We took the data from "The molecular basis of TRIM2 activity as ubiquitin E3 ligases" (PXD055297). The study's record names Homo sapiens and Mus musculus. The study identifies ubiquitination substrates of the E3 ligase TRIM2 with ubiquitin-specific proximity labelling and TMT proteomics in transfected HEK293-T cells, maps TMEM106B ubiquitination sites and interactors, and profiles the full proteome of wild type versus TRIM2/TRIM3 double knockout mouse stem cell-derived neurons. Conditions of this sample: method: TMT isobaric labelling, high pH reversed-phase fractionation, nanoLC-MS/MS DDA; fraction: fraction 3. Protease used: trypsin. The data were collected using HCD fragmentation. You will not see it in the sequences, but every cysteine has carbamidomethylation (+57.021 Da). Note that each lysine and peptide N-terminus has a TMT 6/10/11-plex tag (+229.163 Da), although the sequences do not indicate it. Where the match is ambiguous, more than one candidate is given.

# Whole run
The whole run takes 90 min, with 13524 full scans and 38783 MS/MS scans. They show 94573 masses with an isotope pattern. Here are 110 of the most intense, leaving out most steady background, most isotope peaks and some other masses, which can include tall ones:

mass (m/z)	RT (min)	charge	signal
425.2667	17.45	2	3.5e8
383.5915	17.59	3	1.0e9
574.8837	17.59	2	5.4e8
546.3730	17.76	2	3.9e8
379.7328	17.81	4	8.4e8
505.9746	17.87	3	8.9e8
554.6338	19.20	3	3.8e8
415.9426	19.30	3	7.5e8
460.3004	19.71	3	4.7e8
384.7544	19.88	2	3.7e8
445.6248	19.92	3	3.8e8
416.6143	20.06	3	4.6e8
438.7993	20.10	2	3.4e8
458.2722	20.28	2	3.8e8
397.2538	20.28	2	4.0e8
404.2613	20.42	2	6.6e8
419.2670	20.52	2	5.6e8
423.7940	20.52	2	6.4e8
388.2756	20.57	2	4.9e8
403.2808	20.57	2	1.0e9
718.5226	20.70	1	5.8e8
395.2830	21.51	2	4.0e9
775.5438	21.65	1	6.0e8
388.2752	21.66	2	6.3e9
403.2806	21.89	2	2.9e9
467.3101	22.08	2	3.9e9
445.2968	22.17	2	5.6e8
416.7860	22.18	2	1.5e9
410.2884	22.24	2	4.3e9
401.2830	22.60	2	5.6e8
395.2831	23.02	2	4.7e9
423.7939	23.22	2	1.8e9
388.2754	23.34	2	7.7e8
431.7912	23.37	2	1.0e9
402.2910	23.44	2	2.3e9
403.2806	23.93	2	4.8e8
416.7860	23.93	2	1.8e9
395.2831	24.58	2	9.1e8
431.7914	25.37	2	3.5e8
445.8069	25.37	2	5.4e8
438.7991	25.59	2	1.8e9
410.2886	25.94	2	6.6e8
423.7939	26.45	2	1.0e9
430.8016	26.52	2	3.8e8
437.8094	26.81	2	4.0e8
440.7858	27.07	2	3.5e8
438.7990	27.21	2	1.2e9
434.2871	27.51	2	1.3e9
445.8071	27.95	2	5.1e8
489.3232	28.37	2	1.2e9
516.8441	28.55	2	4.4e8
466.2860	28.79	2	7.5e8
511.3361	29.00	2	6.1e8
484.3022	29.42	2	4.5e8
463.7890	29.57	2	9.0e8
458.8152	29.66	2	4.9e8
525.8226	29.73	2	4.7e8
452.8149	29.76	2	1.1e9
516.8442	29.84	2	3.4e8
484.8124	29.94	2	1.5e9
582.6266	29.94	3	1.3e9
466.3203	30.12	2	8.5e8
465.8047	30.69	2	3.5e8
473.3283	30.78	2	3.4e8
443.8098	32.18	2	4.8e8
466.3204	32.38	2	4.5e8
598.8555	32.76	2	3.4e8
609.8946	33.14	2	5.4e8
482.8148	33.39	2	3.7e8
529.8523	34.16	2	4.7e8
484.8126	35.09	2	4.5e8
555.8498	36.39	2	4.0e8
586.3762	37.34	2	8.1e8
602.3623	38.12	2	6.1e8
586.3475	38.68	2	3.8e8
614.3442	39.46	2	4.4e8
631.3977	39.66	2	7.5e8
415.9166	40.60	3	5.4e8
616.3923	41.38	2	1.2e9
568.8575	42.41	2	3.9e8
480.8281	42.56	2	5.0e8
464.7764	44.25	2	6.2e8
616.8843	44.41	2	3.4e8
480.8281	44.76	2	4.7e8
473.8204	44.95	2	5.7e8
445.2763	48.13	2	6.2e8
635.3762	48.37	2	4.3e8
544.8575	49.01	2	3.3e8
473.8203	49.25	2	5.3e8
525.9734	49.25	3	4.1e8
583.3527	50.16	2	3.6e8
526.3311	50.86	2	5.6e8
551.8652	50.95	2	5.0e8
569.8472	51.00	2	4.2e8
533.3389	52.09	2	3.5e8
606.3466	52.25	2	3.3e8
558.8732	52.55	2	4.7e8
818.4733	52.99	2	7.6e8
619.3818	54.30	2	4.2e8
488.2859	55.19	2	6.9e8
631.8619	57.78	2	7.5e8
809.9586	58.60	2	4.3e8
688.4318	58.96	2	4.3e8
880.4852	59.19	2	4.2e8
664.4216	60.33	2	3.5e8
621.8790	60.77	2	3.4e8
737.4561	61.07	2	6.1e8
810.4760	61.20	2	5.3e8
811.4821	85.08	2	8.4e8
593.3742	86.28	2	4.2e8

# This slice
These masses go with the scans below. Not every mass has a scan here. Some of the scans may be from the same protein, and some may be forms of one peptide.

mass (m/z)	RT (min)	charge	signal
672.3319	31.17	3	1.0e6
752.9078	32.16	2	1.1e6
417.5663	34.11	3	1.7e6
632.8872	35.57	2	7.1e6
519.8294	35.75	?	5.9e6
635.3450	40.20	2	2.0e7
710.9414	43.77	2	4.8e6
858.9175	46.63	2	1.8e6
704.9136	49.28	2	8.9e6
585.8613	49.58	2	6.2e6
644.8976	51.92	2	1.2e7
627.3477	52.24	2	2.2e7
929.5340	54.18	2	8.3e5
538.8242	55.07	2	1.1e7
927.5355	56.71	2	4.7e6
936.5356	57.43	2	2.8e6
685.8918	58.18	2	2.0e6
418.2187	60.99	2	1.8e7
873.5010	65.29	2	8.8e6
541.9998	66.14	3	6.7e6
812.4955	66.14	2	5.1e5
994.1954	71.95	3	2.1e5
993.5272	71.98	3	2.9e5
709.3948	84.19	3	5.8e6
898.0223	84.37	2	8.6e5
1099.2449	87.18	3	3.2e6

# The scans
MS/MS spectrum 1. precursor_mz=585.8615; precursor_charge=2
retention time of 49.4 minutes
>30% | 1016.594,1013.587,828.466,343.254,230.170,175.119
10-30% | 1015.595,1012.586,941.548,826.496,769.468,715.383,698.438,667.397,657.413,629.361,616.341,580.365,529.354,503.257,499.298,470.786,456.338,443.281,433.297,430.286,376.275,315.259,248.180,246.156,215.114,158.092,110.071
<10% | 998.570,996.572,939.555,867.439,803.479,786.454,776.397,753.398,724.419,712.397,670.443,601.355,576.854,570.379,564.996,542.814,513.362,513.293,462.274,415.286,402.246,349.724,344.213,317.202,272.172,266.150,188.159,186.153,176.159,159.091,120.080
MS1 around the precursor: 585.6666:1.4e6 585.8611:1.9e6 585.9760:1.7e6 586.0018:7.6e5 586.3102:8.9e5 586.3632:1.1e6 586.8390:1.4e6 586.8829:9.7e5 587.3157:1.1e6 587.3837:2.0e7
Putative peptide: LLGGQAGLGR
Estimated confidence: 99%
Annotated peaks:
y1-NH3	158.09
y1	175.12
y2-NH3	215.11
cleaved tag	230.17
a1	315.26
b1	343.25
y4	402.25
b2	456.34
b3	513.36
b4	570.38
precursor-H2O++	576.85
a5	670.44
b5	698.44
y8	715.38
b6	769.47
b7	826.50
y9	828.47

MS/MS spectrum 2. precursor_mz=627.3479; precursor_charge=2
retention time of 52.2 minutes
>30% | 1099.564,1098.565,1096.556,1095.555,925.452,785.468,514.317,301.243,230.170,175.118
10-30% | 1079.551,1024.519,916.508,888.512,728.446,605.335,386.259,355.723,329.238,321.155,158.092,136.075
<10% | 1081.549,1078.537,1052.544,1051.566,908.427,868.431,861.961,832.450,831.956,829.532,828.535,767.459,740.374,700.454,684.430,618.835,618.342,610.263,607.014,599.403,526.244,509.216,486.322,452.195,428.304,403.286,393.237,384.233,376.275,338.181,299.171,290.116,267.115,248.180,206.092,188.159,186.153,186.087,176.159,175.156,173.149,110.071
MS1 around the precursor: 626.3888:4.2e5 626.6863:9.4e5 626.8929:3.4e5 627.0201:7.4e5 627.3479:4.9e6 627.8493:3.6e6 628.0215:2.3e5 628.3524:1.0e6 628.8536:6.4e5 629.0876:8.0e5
Putative peptide: VGQLTGMYR
Estimated confidence: 99%
Annotated peaks:
Y immonium	136.08
y1-NH3	158.09
y1	175.12
int GQ	186.09
cleaved tag	230.17
int TGM	290.12
int GQL	299.17
a1	301.24
y2-NH3	321.16
b1	329.24
y2	338.18
b2	386.26
y3-NH3	452.20
a3	486.32
y4-NH3	509.22
b3	514.32
y4	526.24
y5-NH3	610.26
precursor-H2O++	618.34
precursor-NH3++	618.84
a5	700.45
b5	728.45
y6	740.37
b6-H2O	767.46
b6	785.47
y7	868.43
a7	888.51
y8-NH3	908.43
b7	916.51
y8	925.45

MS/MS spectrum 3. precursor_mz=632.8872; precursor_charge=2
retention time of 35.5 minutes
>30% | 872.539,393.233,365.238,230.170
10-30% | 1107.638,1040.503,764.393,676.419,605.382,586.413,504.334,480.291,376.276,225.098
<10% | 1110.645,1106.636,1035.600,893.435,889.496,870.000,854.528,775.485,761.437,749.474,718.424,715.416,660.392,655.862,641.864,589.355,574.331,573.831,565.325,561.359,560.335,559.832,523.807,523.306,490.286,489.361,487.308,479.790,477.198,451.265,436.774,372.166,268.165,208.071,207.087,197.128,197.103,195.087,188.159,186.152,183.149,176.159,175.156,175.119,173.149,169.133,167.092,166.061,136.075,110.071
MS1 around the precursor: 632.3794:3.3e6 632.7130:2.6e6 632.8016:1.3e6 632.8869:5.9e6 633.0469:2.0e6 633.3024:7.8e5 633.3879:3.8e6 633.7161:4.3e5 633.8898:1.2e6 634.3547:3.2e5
Putative peptide: YPVATQK
Estimated confidence: 99%
Annotated peaks:
Y immonium	136.08
int PV-CO	169.13
int PV	197.13
cleaved tag	230.17
int PVA	268.17
a1	365.24
y1	376.28
b1	393.23
y6++	436.77
y2-NH3	487.31
b2	490.29
y2	504.33
a3	561.36
b3	589.36
y3	605.38
b4	660.39
y4	676.42
b5	761.44
y5	775.49
y6-H2O	854.53
y6	872.54
b6	889.50

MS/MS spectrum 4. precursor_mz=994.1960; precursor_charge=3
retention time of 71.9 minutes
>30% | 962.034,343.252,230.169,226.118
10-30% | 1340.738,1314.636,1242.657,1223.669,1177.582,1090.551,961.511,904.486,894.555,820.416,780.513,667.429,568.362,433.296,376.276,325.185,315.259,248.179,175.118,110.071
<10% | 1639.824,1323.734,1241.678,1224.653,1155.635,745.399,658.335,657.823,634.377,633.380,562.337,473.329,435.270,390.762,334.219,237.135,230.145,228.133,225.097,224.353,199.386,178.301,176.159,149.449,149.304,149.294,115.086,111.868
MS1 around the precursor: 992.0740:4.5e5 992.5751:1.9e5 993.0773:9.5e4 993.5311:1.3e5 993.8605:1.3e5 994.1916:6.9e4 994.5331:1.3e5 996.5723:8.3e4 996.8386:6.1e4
Putative peptide: LPQVLNMESVPQVHSEGPSSAEGK selected as M+2
Estimated confidence: 98%
Annotated peaks:
H immonium	110.07
int HS	225.10
int PQ	226.12
int QV	228.13
cleaved tag	230.17
int VH	237.14
a1	315.26
int PQV	325.19
b1	343.25
y1	376.28
y2	433.30
y3	562.34
b3	568.36
y11++	657.82
b4	667.43
b5	780.51
b6	894.56
y7	904.49
y8	961.51
y9	1090.55
y10	1177.58
b9-H2O	1223.67
b9-NH3	1224.65
b9	1241.68
y11	1314.64
b10	1340.74

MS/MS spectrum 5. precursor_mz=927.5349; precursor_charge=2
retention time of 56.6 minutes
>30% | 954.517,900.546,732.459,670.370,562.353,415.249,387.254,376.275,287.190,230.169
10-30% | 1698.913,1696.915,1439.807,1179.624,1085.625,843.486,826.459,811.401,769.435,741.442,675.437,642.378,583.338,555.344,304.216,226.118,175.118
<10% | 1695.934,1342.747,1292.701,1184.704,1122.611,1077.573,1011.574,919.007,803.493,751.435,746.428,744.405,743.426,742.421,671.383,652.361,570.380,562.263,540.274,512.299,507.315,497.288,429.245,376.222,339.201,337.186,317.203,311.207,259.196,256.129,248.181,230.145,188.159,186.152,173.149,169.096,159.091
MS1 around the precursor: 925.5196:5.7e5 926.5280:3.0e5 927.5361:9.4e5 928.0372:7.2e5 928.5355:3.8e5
Putative peptide: GQPASVGQPAGIWK
Estimated confidence: 99%
Annotated peaks:
W immonium	159.09
int PA	169.10
int QP	226.12
cleaved tag	230.17
int PAS	256.13
a1	259.20
b1	287.19
int PAGI	339.20
y1	376.28
a2	387.25
b2	415.25
b3	512.30
int PASVGQ	540.27
a4	555.34
y2	562.35
b4	583.34
a5	642.38
b5-H2O	652.36
b5	670.37
y3	675.44
y4	732.46
a6	741.44
b6-H2O	751.44
b6	769.44
y5	803.49
b7	826.46
y6	900.55
b8	954.52
y7-NH3	1011.57
y8	1085.63
b10	1122.61
b11	1179.62
y9	1184.70
b12	1292.70
y12	1439.81

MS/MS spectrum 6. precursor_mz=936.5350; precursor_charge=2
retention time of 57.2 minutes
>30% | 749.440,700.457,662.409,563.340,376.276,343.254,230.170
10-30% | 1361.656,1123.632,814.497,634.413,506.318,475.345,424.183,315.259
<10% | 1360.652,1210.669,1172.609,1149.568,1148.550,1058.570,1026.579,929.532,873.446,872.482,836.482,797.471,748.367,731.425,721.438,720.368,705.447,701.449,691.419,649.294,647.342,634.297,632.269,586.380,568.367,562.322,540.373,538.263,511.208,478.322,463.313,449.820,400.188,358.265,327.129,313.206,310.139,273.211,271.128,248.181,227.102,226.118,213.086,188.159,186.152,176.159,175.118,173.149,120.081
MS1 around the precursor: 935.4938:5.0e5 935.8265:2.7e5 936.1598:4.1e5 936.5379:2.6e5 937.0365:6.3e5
Putative peptide: LYGVSPPDNPQVK
Estimated confidence: 99%
Annotated peaks:
int PD	213.09
int PQ	226.12
cleaved tag	230.17
int PPD	310.14
a1	315.26
int PDN	327.13
b1	343.25
y1-H2O	358.27
y1	376.28
int PPDN	424.18
y2	475.35
a2	478.32
b2	506.32
y8++	562.32
b3	563.34
y3-NH3	586.38
a4	634.41
int PPDNPQ	649.29
b4	662.41
y4	700.46
b5-H2O	731.43
b5	749.44
y5-NH3	797.47
y5	814.50
y6	929.53
y7	1026.58
b8	1058.57
y8	1123.63
b9	1172.61
y9	1210.67

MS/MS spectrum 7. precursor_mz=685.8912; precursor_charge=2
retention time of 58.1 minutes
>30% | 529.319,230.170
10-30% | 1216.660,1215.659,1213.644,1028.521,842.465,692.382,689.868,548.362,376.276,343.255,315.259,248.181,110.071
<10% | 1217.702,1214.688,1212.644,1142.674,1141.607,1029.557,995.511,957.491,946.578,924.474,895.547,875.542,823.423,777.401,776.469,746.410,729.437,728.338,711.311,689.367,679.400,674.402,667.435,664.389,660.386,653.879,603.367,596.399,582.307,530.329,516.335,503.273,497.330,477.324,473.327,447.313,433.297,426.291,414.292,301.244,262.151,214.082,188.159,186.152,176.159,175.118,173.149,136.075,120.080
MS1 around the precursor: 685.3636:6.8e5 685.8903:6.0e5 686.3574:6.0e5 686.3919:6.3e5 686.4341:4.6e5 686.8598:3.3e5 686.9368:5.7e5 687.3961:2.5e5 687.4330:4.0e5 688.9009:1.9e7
Putative peptide: IADYMTAK
Estimated confidence: 99%
Annotated peaks:
Y immonium	136.08
cleaved tag	230.17
a1	315.26
b1	343.26
y1	376.28
b2	414.29
y2	447.31
b3	529.32
y3	548.36
a4	664.39
y4	679.40
b4	692.38
b5	823.42
y5	842.47
b6	924.47
y6	957.49
b7	995.51
y7	1028.52

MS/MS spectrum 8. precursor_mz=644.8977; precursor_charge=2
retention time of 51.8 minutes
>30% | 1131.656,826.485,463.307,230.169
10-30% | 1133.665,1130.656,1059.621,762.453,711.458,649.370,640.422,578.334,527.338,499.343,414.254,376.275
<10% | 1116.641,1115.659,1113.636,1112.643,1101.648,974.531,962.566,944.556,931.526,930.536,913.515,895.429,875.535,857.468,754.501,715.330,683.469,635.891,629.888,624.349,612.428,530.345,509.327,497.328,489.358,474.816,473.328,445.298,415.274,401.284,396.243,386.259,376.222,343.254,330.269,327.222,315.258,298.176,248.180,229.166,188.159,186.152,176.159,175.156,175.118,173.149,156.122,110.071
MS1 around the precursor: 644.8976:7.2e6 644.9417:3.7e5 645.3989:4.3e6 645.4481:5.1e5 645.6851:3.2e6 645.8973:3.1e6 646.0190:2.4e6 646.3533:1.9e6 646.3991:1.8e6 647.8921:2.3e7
Putative peptide: PSLLADSK
Estimated confidence: 99%
Annotated peaks:
cleaved tag	230.17
b1	327.22
y1	376.28
a2	386.26
b2-H2O	396.24
b2	414.25
y2-H2O	445.30
y2	463.31
a3	499.34
b3-H2O	509.33
b3	527.34
y3	578.33
a4	612.43
precursor-H2O++	635.89
b4	640.42
y4	649.37
b5	711.46
y5	762.45
b6	826.49
y6	875.54
b7	913.52
y7-H2O	944.56
y7	962.57

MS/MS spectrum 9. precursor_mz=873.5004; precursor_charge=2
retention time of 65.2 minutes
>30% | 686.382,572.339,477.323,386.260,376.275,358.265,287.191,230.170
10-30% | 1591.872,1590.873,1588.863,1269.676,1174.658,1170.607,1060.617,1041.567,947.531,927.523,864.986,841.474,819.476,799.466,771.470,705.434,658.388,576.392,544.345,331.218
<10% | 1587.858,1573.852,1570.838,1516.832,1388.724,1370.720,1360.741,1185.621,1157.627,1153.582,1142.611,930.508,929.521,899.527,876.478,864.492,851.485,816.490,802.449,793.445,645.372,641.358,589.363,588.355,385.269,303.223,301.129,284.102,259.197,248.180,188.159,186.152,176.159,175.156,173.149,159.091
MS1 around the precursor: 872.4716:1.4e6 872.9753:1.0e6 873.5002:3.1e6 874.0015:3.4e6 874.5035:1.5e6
Putative peptide: GVWNLQNEVTK
Estimated confidence: 99%
Annotated peaks:
W immonium	159.09
cleaved tag	230.17
a1	259.20
b1	287.19
int WN	301.13
a2	358.27
y1	376.28
b2	386.26
y2	477.32
a3	544.35
b3	572.34
y3	576.39
a4	658.39
b4	686.38
y4	705.43
a5	771.47
b5	799.47
y5-NH3	802.45
y5	819.48
precursor-H2O++	864.49
precursor-NH3++	864.99
a6	899.53
b6	927.52
y6-H2O	929.52
y6-NH3	930.51
y6	947.53
b7	1041.57
y7	1060.62
a8	1142.61
b8-NH3	1153.58
y8-NH3	1157.63
b8	1170.61
y8	1174.66
b9	1269.68
y9	1360.74
b10	1370.72

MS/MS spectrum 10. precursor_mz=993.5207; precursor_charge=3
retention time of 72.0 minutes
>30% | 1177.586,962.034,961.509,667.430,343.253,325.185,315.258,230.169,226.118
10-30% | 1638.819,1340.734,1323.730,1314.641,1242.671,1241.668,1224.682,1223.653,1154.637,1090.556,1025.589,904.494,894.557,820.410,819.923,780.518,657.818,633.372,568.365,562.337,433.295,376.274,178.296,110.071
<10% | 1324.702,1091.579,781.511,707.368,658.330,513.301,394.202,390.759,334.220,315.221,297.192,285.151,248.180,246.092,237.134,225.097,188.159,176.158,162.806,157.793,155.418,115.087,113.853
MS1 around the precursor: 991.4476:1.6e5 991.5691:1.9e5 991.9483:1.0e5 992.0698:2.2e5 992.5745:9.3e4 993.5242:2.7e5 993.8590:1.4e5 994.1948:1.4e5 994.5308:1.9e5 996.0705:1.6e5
Putative peptide: LPQVLNMESVPQVHSEGPSSAEGK
Estimated confidence: 90%
Annotated peaks:
H immonium	110.07
int HS	225.10
int PQ	226.12
cleaved tag	230.17
int VH	237.13
int NM	246.09
a1	315.26
int PQV	325.19
b1	343.25
y1	376.27
y2	433.30
y3	562.34
b3	568.37
y4	633.37
y11++	657.82
b4	667.43
b5	780.52
b6	894.56
y7	904.49
y8	961.51
b7	1025.59
y9	1090.56
b8	1154.64
y10	1177.59
b9-H2O	1223.65
b9	1241.67
b9 M+1	1242.67
y11	1314.64
b10	1340.73
y14	1638.82

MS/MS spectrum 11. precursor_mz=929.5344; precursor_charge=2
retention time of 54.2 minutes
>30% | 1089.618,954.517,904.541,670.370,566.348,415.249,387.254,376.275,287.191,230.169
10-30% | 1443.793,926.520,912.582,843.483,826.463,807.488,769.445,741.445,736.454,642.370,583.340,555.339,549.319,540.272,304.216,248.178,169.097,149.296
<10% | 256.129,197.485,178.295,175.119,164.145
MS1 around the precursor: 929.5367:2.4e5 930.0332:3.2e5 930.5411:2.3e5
Compared with scan 5, the neutral mass is about 4.00 Da heavier. The peaks in common include that scan's b1, b2, b4, b5, b6, b7, b8 and y1. Moved by the same mass: that scan's y2 to 566.35, y4 to 736.45, y5 to 807.49, y6 to 904.54, y8 to 1089.62.
Putative peptide: GQPASVGQPAGIW[+3.9949]K
Estimated confidence: 90%
Annotated peaks:
int PA	169.10
cleaved tag	230.17
int PAS	256.13
b1	287.19
y1	376.28
a2	387.25
b2	415.25
int PASVGQ	540.27
y2-NH3	549.32
a4	555.34
y2	566.35
b4	583.34
b5	670.37
y4	736.45
a6	741.45
b6	769.45
y5	807.49
b7	826.46
y6	904.54
a8	926.52
b8	954.52
y8	1089.62
y12	1443.79

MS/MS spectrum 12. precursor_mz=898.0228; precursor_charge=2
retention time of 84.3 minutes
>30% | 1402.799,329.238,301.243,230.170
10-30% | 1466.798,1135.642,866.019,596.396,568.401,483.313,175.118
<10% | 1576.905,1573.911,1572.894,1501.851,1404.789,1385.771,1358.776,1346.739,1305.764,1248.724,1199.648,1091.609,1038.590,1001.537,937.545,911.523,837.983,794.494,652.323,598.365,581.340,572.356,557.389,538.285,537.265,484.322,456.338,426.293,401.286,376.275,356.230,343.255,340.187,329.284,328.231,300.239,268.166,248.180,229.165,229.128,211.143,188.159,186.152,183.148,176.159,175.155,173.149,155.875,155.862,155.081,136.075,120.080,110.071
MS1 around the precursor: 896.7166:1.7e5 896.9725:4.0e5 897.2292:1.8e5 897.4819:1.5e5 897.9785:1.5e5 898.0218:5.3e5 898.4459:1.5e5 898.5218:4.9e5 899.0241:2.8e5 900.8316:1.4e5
Putative peptide: VPGLPTPIENM[+15.9949]ILR
Estimated confidence: 99%
Annotated peaks:
y1	175.12
cleaved tag	230.17
int PGL	268.17
a1	301.24
b1	329.24
int PIE	340.19
y3	401.29
b2	426.29
b3	483.31
y4-CH4SO	484.32
int PTPIE	538.29
a4	568.40
b4	596.40
y5-CH4SO	598.37
b6	794.49
precursor-CH4SO++	866.02
y8-CH4SO	937.55
y8	1001.54
y9-CH4SO	1038.59
y10-CH4SO	1135.64
y10	1199.65
y11-CH4SO	1248.72
y13-CH4SO	1402.80
y13	1466.80

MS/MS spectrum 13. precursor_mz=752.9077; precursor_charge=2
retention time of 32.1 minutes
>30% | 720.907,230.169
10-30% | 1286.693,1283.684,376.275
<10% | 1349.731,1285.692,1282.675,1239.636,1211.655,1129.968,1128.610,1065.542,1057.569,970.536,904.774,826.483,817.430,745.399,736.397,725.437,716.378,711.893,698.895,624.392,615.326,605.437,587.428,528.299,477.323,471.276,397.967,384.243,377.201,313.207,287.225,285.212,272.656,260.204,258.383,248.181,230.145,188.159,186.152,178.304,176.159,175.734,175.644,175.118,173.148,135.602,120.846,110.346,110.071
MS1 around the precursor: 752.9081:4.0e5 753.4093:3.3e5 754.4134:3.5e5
Putative peptide: M[+15.9949]ASGSTTFTK
Estimated confidence: 99%
Annotated peaks:
cleaved tag	230.17
y1	376.28
b1	377.20
b2-CH4SO	384.24
b3-CH4SO	471.28
y2	477.32
b4-CH4SO	528.30
b5-CH4SO	615.33
y3	624.39
b6-CH4SO	716.38
precursor-CH4SO++	720.91
y4	725.44
y5	826.48
y7	970.54
y8	1057.57
b9-CH4SO	1065.54
y9	1128.61

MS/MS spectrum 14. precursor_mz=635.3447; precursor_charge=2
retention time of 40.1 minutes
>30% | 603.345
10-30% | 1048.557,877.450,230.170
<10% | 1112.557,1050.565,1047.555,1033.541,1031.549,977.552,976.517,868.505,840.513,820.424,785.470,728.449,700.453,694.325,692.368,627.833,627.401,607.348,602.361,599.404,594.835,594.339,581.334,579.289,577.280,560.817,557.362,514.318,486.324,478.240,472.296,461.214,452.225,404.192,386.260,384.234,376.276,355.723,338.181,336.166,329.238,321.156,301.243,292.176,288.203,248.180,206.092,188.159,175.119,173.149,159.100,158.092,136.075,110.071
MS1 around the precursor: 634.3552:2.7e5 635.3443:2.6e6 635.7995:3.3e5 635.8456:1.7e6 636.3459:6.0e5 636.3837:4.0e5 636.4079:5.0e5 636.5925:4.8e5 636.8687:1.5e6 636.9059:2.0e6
Compared with scan 2, this peptide measures about 15.99 Da heavier. Shared peaks include scan 2's b1, b2, b3, b5, b6, y1 and y2.
Putative peptide: VGQLTGM[+15.9949]YR
Estimated confidence: 99%
Annotated peaks:
Y immonium	136.08
y1-NH3	158.09
y1	175.12
cleaved tag	230.17
a1	301.24
y2-NH3	321.16
b1	329.24
y2	338.18
b2	386.26
y4-CH4SO	478.24
a3	486.32
b3	514.32
y5-CH4SO	579.29
a4	599.40
precursor-CH4SO++	603.35
b4	627.40
y6-CH4SO	692.37
a5	700.45
b5	728.45
b6	785.47
y7-CH4SO	820.42
b7-CH4SO	868.51
y8-CH4SO	877.45

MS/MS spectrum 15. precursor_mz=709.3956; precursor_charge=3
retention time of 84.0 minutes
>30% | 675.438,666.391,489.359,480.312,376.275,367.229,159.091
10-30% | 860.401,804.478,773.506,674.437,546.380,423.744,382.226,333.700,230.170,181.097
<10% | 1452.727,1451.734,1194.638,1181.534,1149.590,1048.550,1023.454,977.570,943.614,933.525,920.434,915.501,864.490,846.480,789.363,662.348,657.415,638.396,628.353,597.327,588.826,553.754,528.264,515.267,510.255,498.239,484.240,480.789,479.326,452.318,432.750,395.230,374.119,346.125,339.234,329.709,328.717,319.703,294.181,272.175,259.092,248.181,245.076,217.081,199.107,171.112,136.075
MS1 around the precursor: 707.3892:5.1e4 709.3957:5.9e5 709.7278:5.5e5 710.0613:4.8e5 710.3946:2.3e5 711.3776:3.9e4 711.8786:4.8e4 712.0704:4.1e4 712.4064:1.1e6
Putative peptide: HIWPTLTDEEWIK
Estimated confidence: 99%
Annotated peaks:
W immonium	159.09
int PT-CO	171.11
int PT-H2O	181.10
int PT	199.11
int TD	217.08
cleaved tag	230.17
int DE	245.08
int EE	259.09
y3-NH3++	329.71
b3++	333.70
a1	339.23
int TDE	346.13
b1	367.23
int DEE	374.12
y1	376.28
b4++	382.23
b5-H2O++	423.74
b5++	432.75
a2	452.32
b2	480.31
y2	489.36
int PTLTD	528.26
b8++	597.33
a3	638.40
b3	666.39
y3	675.44
y4	804.48
b5-H2O	846.48
b5	864.49
y5	933.53
b6	977.57
y6	1048.55
y7	1149.59
b10	1451.73
b10 M+1	1452.73

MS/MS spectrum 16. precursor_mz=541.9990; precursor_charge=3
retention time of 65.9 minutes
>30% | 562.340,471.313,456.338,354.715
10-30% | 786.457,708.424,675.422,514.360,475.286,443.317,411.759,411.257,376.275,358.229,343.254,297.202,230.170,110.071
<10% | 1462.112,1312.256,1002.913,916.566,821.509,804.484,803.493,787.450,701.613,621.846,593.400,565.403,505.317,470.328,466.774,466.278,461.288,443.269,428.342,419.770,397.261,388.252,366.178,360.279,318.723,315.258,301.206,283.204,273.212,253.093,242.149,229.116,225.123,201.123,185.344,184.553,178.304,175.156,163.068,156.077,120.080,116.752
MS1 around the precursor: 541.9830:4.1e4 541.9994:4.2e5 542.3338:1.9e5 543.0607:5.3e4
Putative peptide: LLHDLQIGEK
Estimated confidence: 99%
Annotated peaks:
H immonium	110.07
int DL-CO	201.12
int DL	229.12
cleaved tag	230.17
int LQ	242.15
int HD	253.09
b3++	297.20
a1	315.26
b1	343.25
b4++	354.72
int LHD	366.18
y1	376.28
b5++	411.26
b5++ M+1	411.76
a2	428.34
b2	456.34
b6-H2O++	466.28
b6-NH3++	466.77
b6++	475.29
y2	505.32
y3	562.34
a3	565.40
b3	593.40
y4	675.42
b4	708.42
y5-NH3	786.46
b5	821.51
y6	916.57

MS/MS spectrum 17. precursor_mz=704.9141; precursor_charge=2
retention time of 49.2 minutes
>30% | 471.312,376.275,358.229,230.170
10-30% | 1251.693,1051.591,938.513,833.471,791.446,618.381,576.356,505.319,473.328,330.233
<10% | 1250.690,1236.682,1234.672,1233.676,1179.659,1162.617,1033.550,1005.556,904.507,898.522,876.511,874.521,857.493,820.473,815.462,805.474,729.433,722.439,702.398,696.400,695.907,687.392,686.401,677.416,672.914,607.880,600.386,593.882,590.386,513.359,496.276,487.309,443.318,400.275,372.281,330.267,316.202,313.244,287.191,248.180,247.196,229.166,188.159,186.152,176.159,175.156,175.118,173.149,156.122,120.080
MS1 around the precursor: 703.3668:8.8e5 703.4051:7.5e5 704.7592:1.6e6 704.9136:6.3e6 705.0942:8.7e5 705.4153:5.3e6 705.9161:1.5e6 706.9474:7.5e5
Putative peptide: QLFSQAEK
Estimated confidence: 99%
Annotated peaks:
F immonium	120.08
cleaved tag	230.17
a1	330.23
b1	358.23
y1	376.28
a2	443.32
b2	471.31
y2-H2O	487.31
y2	505.32
y3	576.36
a3	590.39
b3	618.38
y4-H2O	686.40
precursor-H2O++	695.91
precursor-NH3++	696.40
y5	791.45
a5	805.47
b5-H2O	815.46
b5	833.47
a6	876.51
b6	904.51
y6	938.51
a7	1005.56
b7	1033.55
y7	1051.59
Another precursor seems to contribute: GLLSEQKPVGGDPK, 3+, precursor 704.76. Ions: b2 400.28, y2 473.33, b3 513.36, y5 702.40, b5 729.43, b6 857.49, y7 898.52

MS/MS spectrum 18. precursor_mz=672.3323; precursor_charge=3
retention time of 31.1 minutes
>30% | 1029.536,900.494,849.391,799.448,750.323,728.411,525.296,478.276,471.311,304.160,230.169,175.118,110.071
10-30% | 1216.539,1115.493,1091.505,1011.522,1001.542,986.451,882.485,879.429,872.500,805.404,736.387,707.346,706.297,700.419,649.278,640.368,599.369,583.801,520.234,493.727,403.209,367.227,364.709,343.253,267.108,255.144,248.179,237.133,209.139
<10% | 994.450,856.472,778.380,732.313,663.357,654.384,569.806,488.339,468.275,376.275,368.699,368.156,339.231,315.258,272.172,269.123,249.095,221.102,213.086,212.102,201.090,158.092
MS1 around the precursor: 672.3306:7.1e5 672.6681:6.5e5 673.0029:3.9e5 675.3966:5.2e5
Putative peptide: LQQEATEHVTESEER
Estimated confidence: 99%
Annotated peaks:
H immonium	110.07
y1-NH3	158.09
y1	175.12
int HV-CO	209.14
cleaved tag	230.17
int HV	237.13
int EH-H2O	249.10
int EH	267.11
y2	304.16
a1	315.26
b1	343.25
int TEH	368.16
b2	471.31
y8++	493.73
y4	520.23
b8++	583.80
b3	599.37
y5	649.28
a4	700.42
b4	728.41
y6-H2O	732.31
y6	750.32
b5	799.45
y7	849.39
a6	872.50
b6-H2O	882.49
b6	900.49
y8	986.45
a7	1001.54
b7-H2O	1011.52
b7	1029.54
y9	1115.49
y10	1216.54

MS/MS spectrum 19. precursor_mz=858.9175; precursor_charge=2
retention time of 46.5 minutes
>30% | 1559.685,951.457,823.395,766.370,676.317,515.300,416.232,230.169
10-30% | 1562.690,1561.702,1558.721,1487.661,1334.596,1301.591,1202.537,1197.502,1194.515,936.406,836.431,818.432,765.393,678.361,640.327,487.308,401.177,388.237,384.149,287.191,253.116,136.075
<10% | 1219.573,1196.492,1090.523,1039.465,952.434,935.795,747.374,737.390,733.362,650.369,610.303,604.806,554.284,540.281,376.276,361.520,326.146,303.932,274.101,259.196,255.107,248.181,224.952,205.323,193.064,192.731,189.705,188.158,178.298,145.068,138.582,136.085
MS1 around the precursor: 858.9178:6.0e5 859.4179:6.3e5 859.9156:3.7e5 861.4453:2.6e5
Putative peptide: GEVYSADREDLYA
Estimated confidence: 99%
Annotated peaks:
Y immonium	136.08
cleaved tag	230.17
y2	253.12
a1	259.20
int SAD	274.10
b1	287.19
a2	388.24
int DRE	401.18
b2	416.23
a3	487.31
b3	515.30
b8++	554.28
a4	650.37
b10++	676.32
b4	678.36
b5	765.39
y6	766.37
b6	836.43
b7	951.46
y8	952.43
y9	1039.47
b8-NH3	1090.52
y10	1202.54
b9-NH3	1219.57
y11	1301.59
b10-NH3	1334.60

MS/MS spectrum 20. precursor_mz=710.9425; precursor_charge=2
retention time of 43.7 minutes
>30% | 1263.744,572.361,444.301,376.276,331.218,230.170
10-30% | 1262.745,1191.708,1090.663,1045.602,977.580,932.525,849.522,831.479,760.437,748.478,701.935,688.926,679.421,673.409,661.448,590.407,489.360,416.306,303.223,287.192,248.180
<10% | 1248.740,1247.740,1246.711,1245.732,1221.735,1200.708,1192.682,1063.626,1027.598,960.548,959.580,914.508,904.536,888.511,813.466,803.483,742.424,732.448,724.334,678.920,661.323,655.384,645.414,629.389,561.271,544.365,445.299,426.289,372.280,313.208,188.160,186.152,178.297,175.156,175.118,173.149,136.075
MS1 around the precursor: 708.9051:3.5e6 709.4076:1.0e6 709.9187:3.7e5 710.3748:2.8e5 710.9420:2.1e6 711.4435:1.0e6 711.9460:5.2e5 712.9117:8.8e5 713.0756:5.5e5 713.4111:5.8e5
Putative peptide: TLQTSATLK
Estimated confidence: 99%
Annotated peaks:
cleaved tag	230.17
a1	303.22
b1	331.22
y1	376.28
a2	416.31
b2-H2O	426.29
b2	444.30
y2	489.36
a3	544.37
b3	572.36
y3	590.41
a4	645.41
y4	661.45
b4	673.41
precursor-H2O++	701.94
a5	732.45
b5-H2O	742.42
y5	748.48
b5	760.44
a6	803.48
b6-H2O	813.47
b6	831.48
y6	849.52
a7	904.54
b7-H2O	914.51
b7	932.53
y7-H2O	959.58
y7-NH3	960.55
y7	977.58
b8-H2O	1027.60
b8	1045.60
y8	1090.66

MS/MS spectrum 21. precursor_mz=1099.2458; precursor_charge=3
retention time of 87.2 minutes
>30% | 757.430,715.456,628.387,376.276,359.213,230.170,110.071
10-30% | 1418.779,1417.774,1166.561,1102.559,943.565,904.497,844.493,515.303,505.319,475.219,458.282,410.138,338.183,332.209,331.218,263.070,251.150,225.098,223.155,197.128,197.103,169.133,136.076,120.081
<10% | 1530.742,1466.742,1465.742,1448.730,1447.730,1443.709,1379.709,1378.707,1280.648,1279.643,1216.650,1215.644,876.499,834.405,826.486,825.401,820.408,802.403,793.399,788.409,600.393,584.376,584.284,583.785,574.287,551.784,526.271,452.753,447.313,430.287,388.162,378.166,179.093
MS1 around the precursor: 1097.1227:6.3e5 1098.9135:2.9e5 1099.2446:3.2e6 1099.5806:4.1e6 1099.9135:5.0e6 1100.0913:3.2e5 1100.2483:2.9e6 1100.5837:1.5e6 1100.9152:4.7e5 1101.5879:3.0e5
Putative peptide: EVGIEFM[+15.9949]DLYSHLVPVYDVEPLEK
Estimated confidence: 99%
Annotated peaks:
H immonium	110.07
F immonium	120.08
Y immonium	136.08
int VP-CO	169.13
int SH-CO	197.10
int VP	197.13
int HL-CO	223.16
int SH	225.10
cleaved tag	230.17
int HL	251.15
int M[+15.9949]D	263.07
a1	331.22
int SHL	338.18
b1	359.21
y1	376.28
int VYD	378.17
int YSH	388.16
int FM[+15.9949]D	410.14
a2	430.29
b2	458.28
int PVYD	475.22
y2	505.32
b3	515.30
int PVYDV	574.29
y3-H2O	600.39
b4	628.39
y4	715.46
b5	757.43
y5-H2O	826.49
y5	844.49
a6	876.50
b6	904.50
y6	943.57
b8-CH4SO	1102.56
b8	1166.56
b9-CH4SO	1215.64
b9-CH4SO M+1	1216.65
b9	1279.64
b9 M+1	1280.65
b10-CH4SO	1378.71
b10-CH4SO M+1	1379.71
y10	1417.77
y10 M+1	1418.78
b11-CH4SO	1465.74
b11-CH4SO M+1	1466.74

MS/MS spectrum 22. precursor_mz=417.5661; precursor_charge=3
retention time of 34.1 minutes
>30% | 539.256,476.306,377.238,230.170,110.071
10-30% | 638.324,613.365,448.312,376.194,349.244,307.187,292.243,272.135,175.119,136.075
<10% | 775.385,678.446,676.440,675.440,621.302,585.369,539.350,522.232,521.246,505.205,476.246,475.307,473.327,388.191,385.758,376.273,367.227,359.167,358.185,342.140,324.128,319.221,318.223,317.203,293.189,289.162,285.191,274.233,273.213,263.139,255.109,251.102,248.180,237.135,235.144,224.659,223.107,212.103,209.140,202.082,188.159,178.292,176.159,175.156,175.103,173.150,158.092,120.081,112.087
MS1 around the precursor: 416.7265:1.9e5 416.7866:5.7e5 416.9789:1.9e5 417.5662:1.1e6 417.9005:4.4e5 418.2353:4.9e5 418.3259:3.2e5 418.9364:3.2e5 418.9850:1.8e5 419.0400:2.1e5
Putative peptide: FVHVYSNR
Estimated confidence: 99%
Annotated peaks:
H immonium	110.07
R-NH3 immonium	112.09
F immonium	120.08
Y immonium	136.08
y1-NH3	158.09
y1	175.12
int SN	202.08
int VH-CO	209.14
int YS-CO	223.11
cleaved tag	230.17
int VY-CO	235.14
int VH	237.14
int YS	251.10
int VY	263.14
y2-NH3	272.14
y2	289.16
b3++	307.19
a1	349.24
y3-H2O	358.19
y3-NH3	359.17
y3	376.19
b1	377.24
a2	448.31
b2	476.31
y4-H2O	521.25
y4-NH3	522.23
y4	539.26
a3	585.37
b3	613.37
y5-NH3	621.30
y5	638.32
y6	775.39

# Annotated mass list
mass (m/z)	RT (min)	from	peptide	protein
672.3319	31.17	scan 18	LQQEATEHVTESEER	Emilin1
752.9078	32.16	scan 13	M[+15.9949]ASGSTTFTK	Prpf8
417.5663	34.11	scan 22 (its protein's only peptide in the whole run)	FVHVYSNR	Dnajc16 (rests on one peptide)
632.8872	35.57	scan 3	YPVATQK	Map1a
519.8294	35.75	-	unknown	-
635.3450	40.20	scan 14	VGQLTGM[+15.9949]YR	Prpf8
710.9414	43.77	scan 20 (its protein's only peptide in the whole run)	TLQTSATLK	Scap (rests on one peptide)
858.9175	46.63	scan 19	GEVYSADREDLYA	Prpf8
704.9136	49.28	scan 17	QLFSQAEK	Lztfl1
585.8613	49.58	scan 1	LLGGQAGLGR	Emilin1
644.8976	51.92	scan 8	PSLLADSK	Prpf8
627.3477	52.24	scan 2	VGQLTGMYR	Prpf8
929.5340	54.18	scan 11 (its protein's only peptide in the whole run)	GQPASVGQPAGIW[+3.9949]K	Alg3 (rests on one peptide)
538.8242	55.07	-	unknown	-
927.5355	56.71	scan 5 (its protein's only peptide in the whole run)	GQPASVGQPAGIWK	Alg3 (rests on one peptide)
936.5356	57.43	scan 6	LYGVSPPDNPQVK	Prpf8
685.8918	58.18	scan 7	IADYMTAK	Prpf8
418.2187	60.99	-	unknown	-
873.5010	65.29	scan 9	GVWNLQNEVTK	Prpf8
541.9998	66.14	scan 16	LLHDLQIGEK	Rbm25
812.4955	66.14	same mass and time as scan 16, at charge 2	LLHDLQIGEK	Rbm25
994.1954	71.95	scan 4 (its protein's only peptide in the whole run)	LPQVLNMESVPQVHSEGPSSAEGK selected as M+2	Znf821 (rests on one peptide)
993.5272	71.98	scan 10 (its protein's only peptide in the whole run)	LPQVLNMESVPQVHSEGPSSAEGK	Znf821 (rests on one peptide)
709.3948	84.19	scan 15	HIWPTLTDEEWIK	Prpf8
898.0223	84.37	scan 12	VPGLPTPIENM[+15.9949]ILR	Prpf8
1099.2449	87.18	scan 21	EVGIEFM[+15.9949]DLYSHLVPVYDVEPLEK	Prpf8

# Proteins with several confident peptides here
- Scans 1 and 18: 2 peptides of EMILIN-1 (Emilin1, Q99K41). These scans cover residues 693-707 and 780-789 of its 1017 residues.
- Scans 2, 6, 7, 8, 9, 12, 13, 14, 15, 19 and 21: 10 peptides of Pre-mRNA-processing-splicing factor 8 (Prpf8, Q99PV0). These scans cover residues 585-593, 728-741, 893-916, 1005-1012, 1212-1222, 1249-1258, 1642-1649, 1966-1978, 2128-2140 and 2323-2335 of its 2335 residues.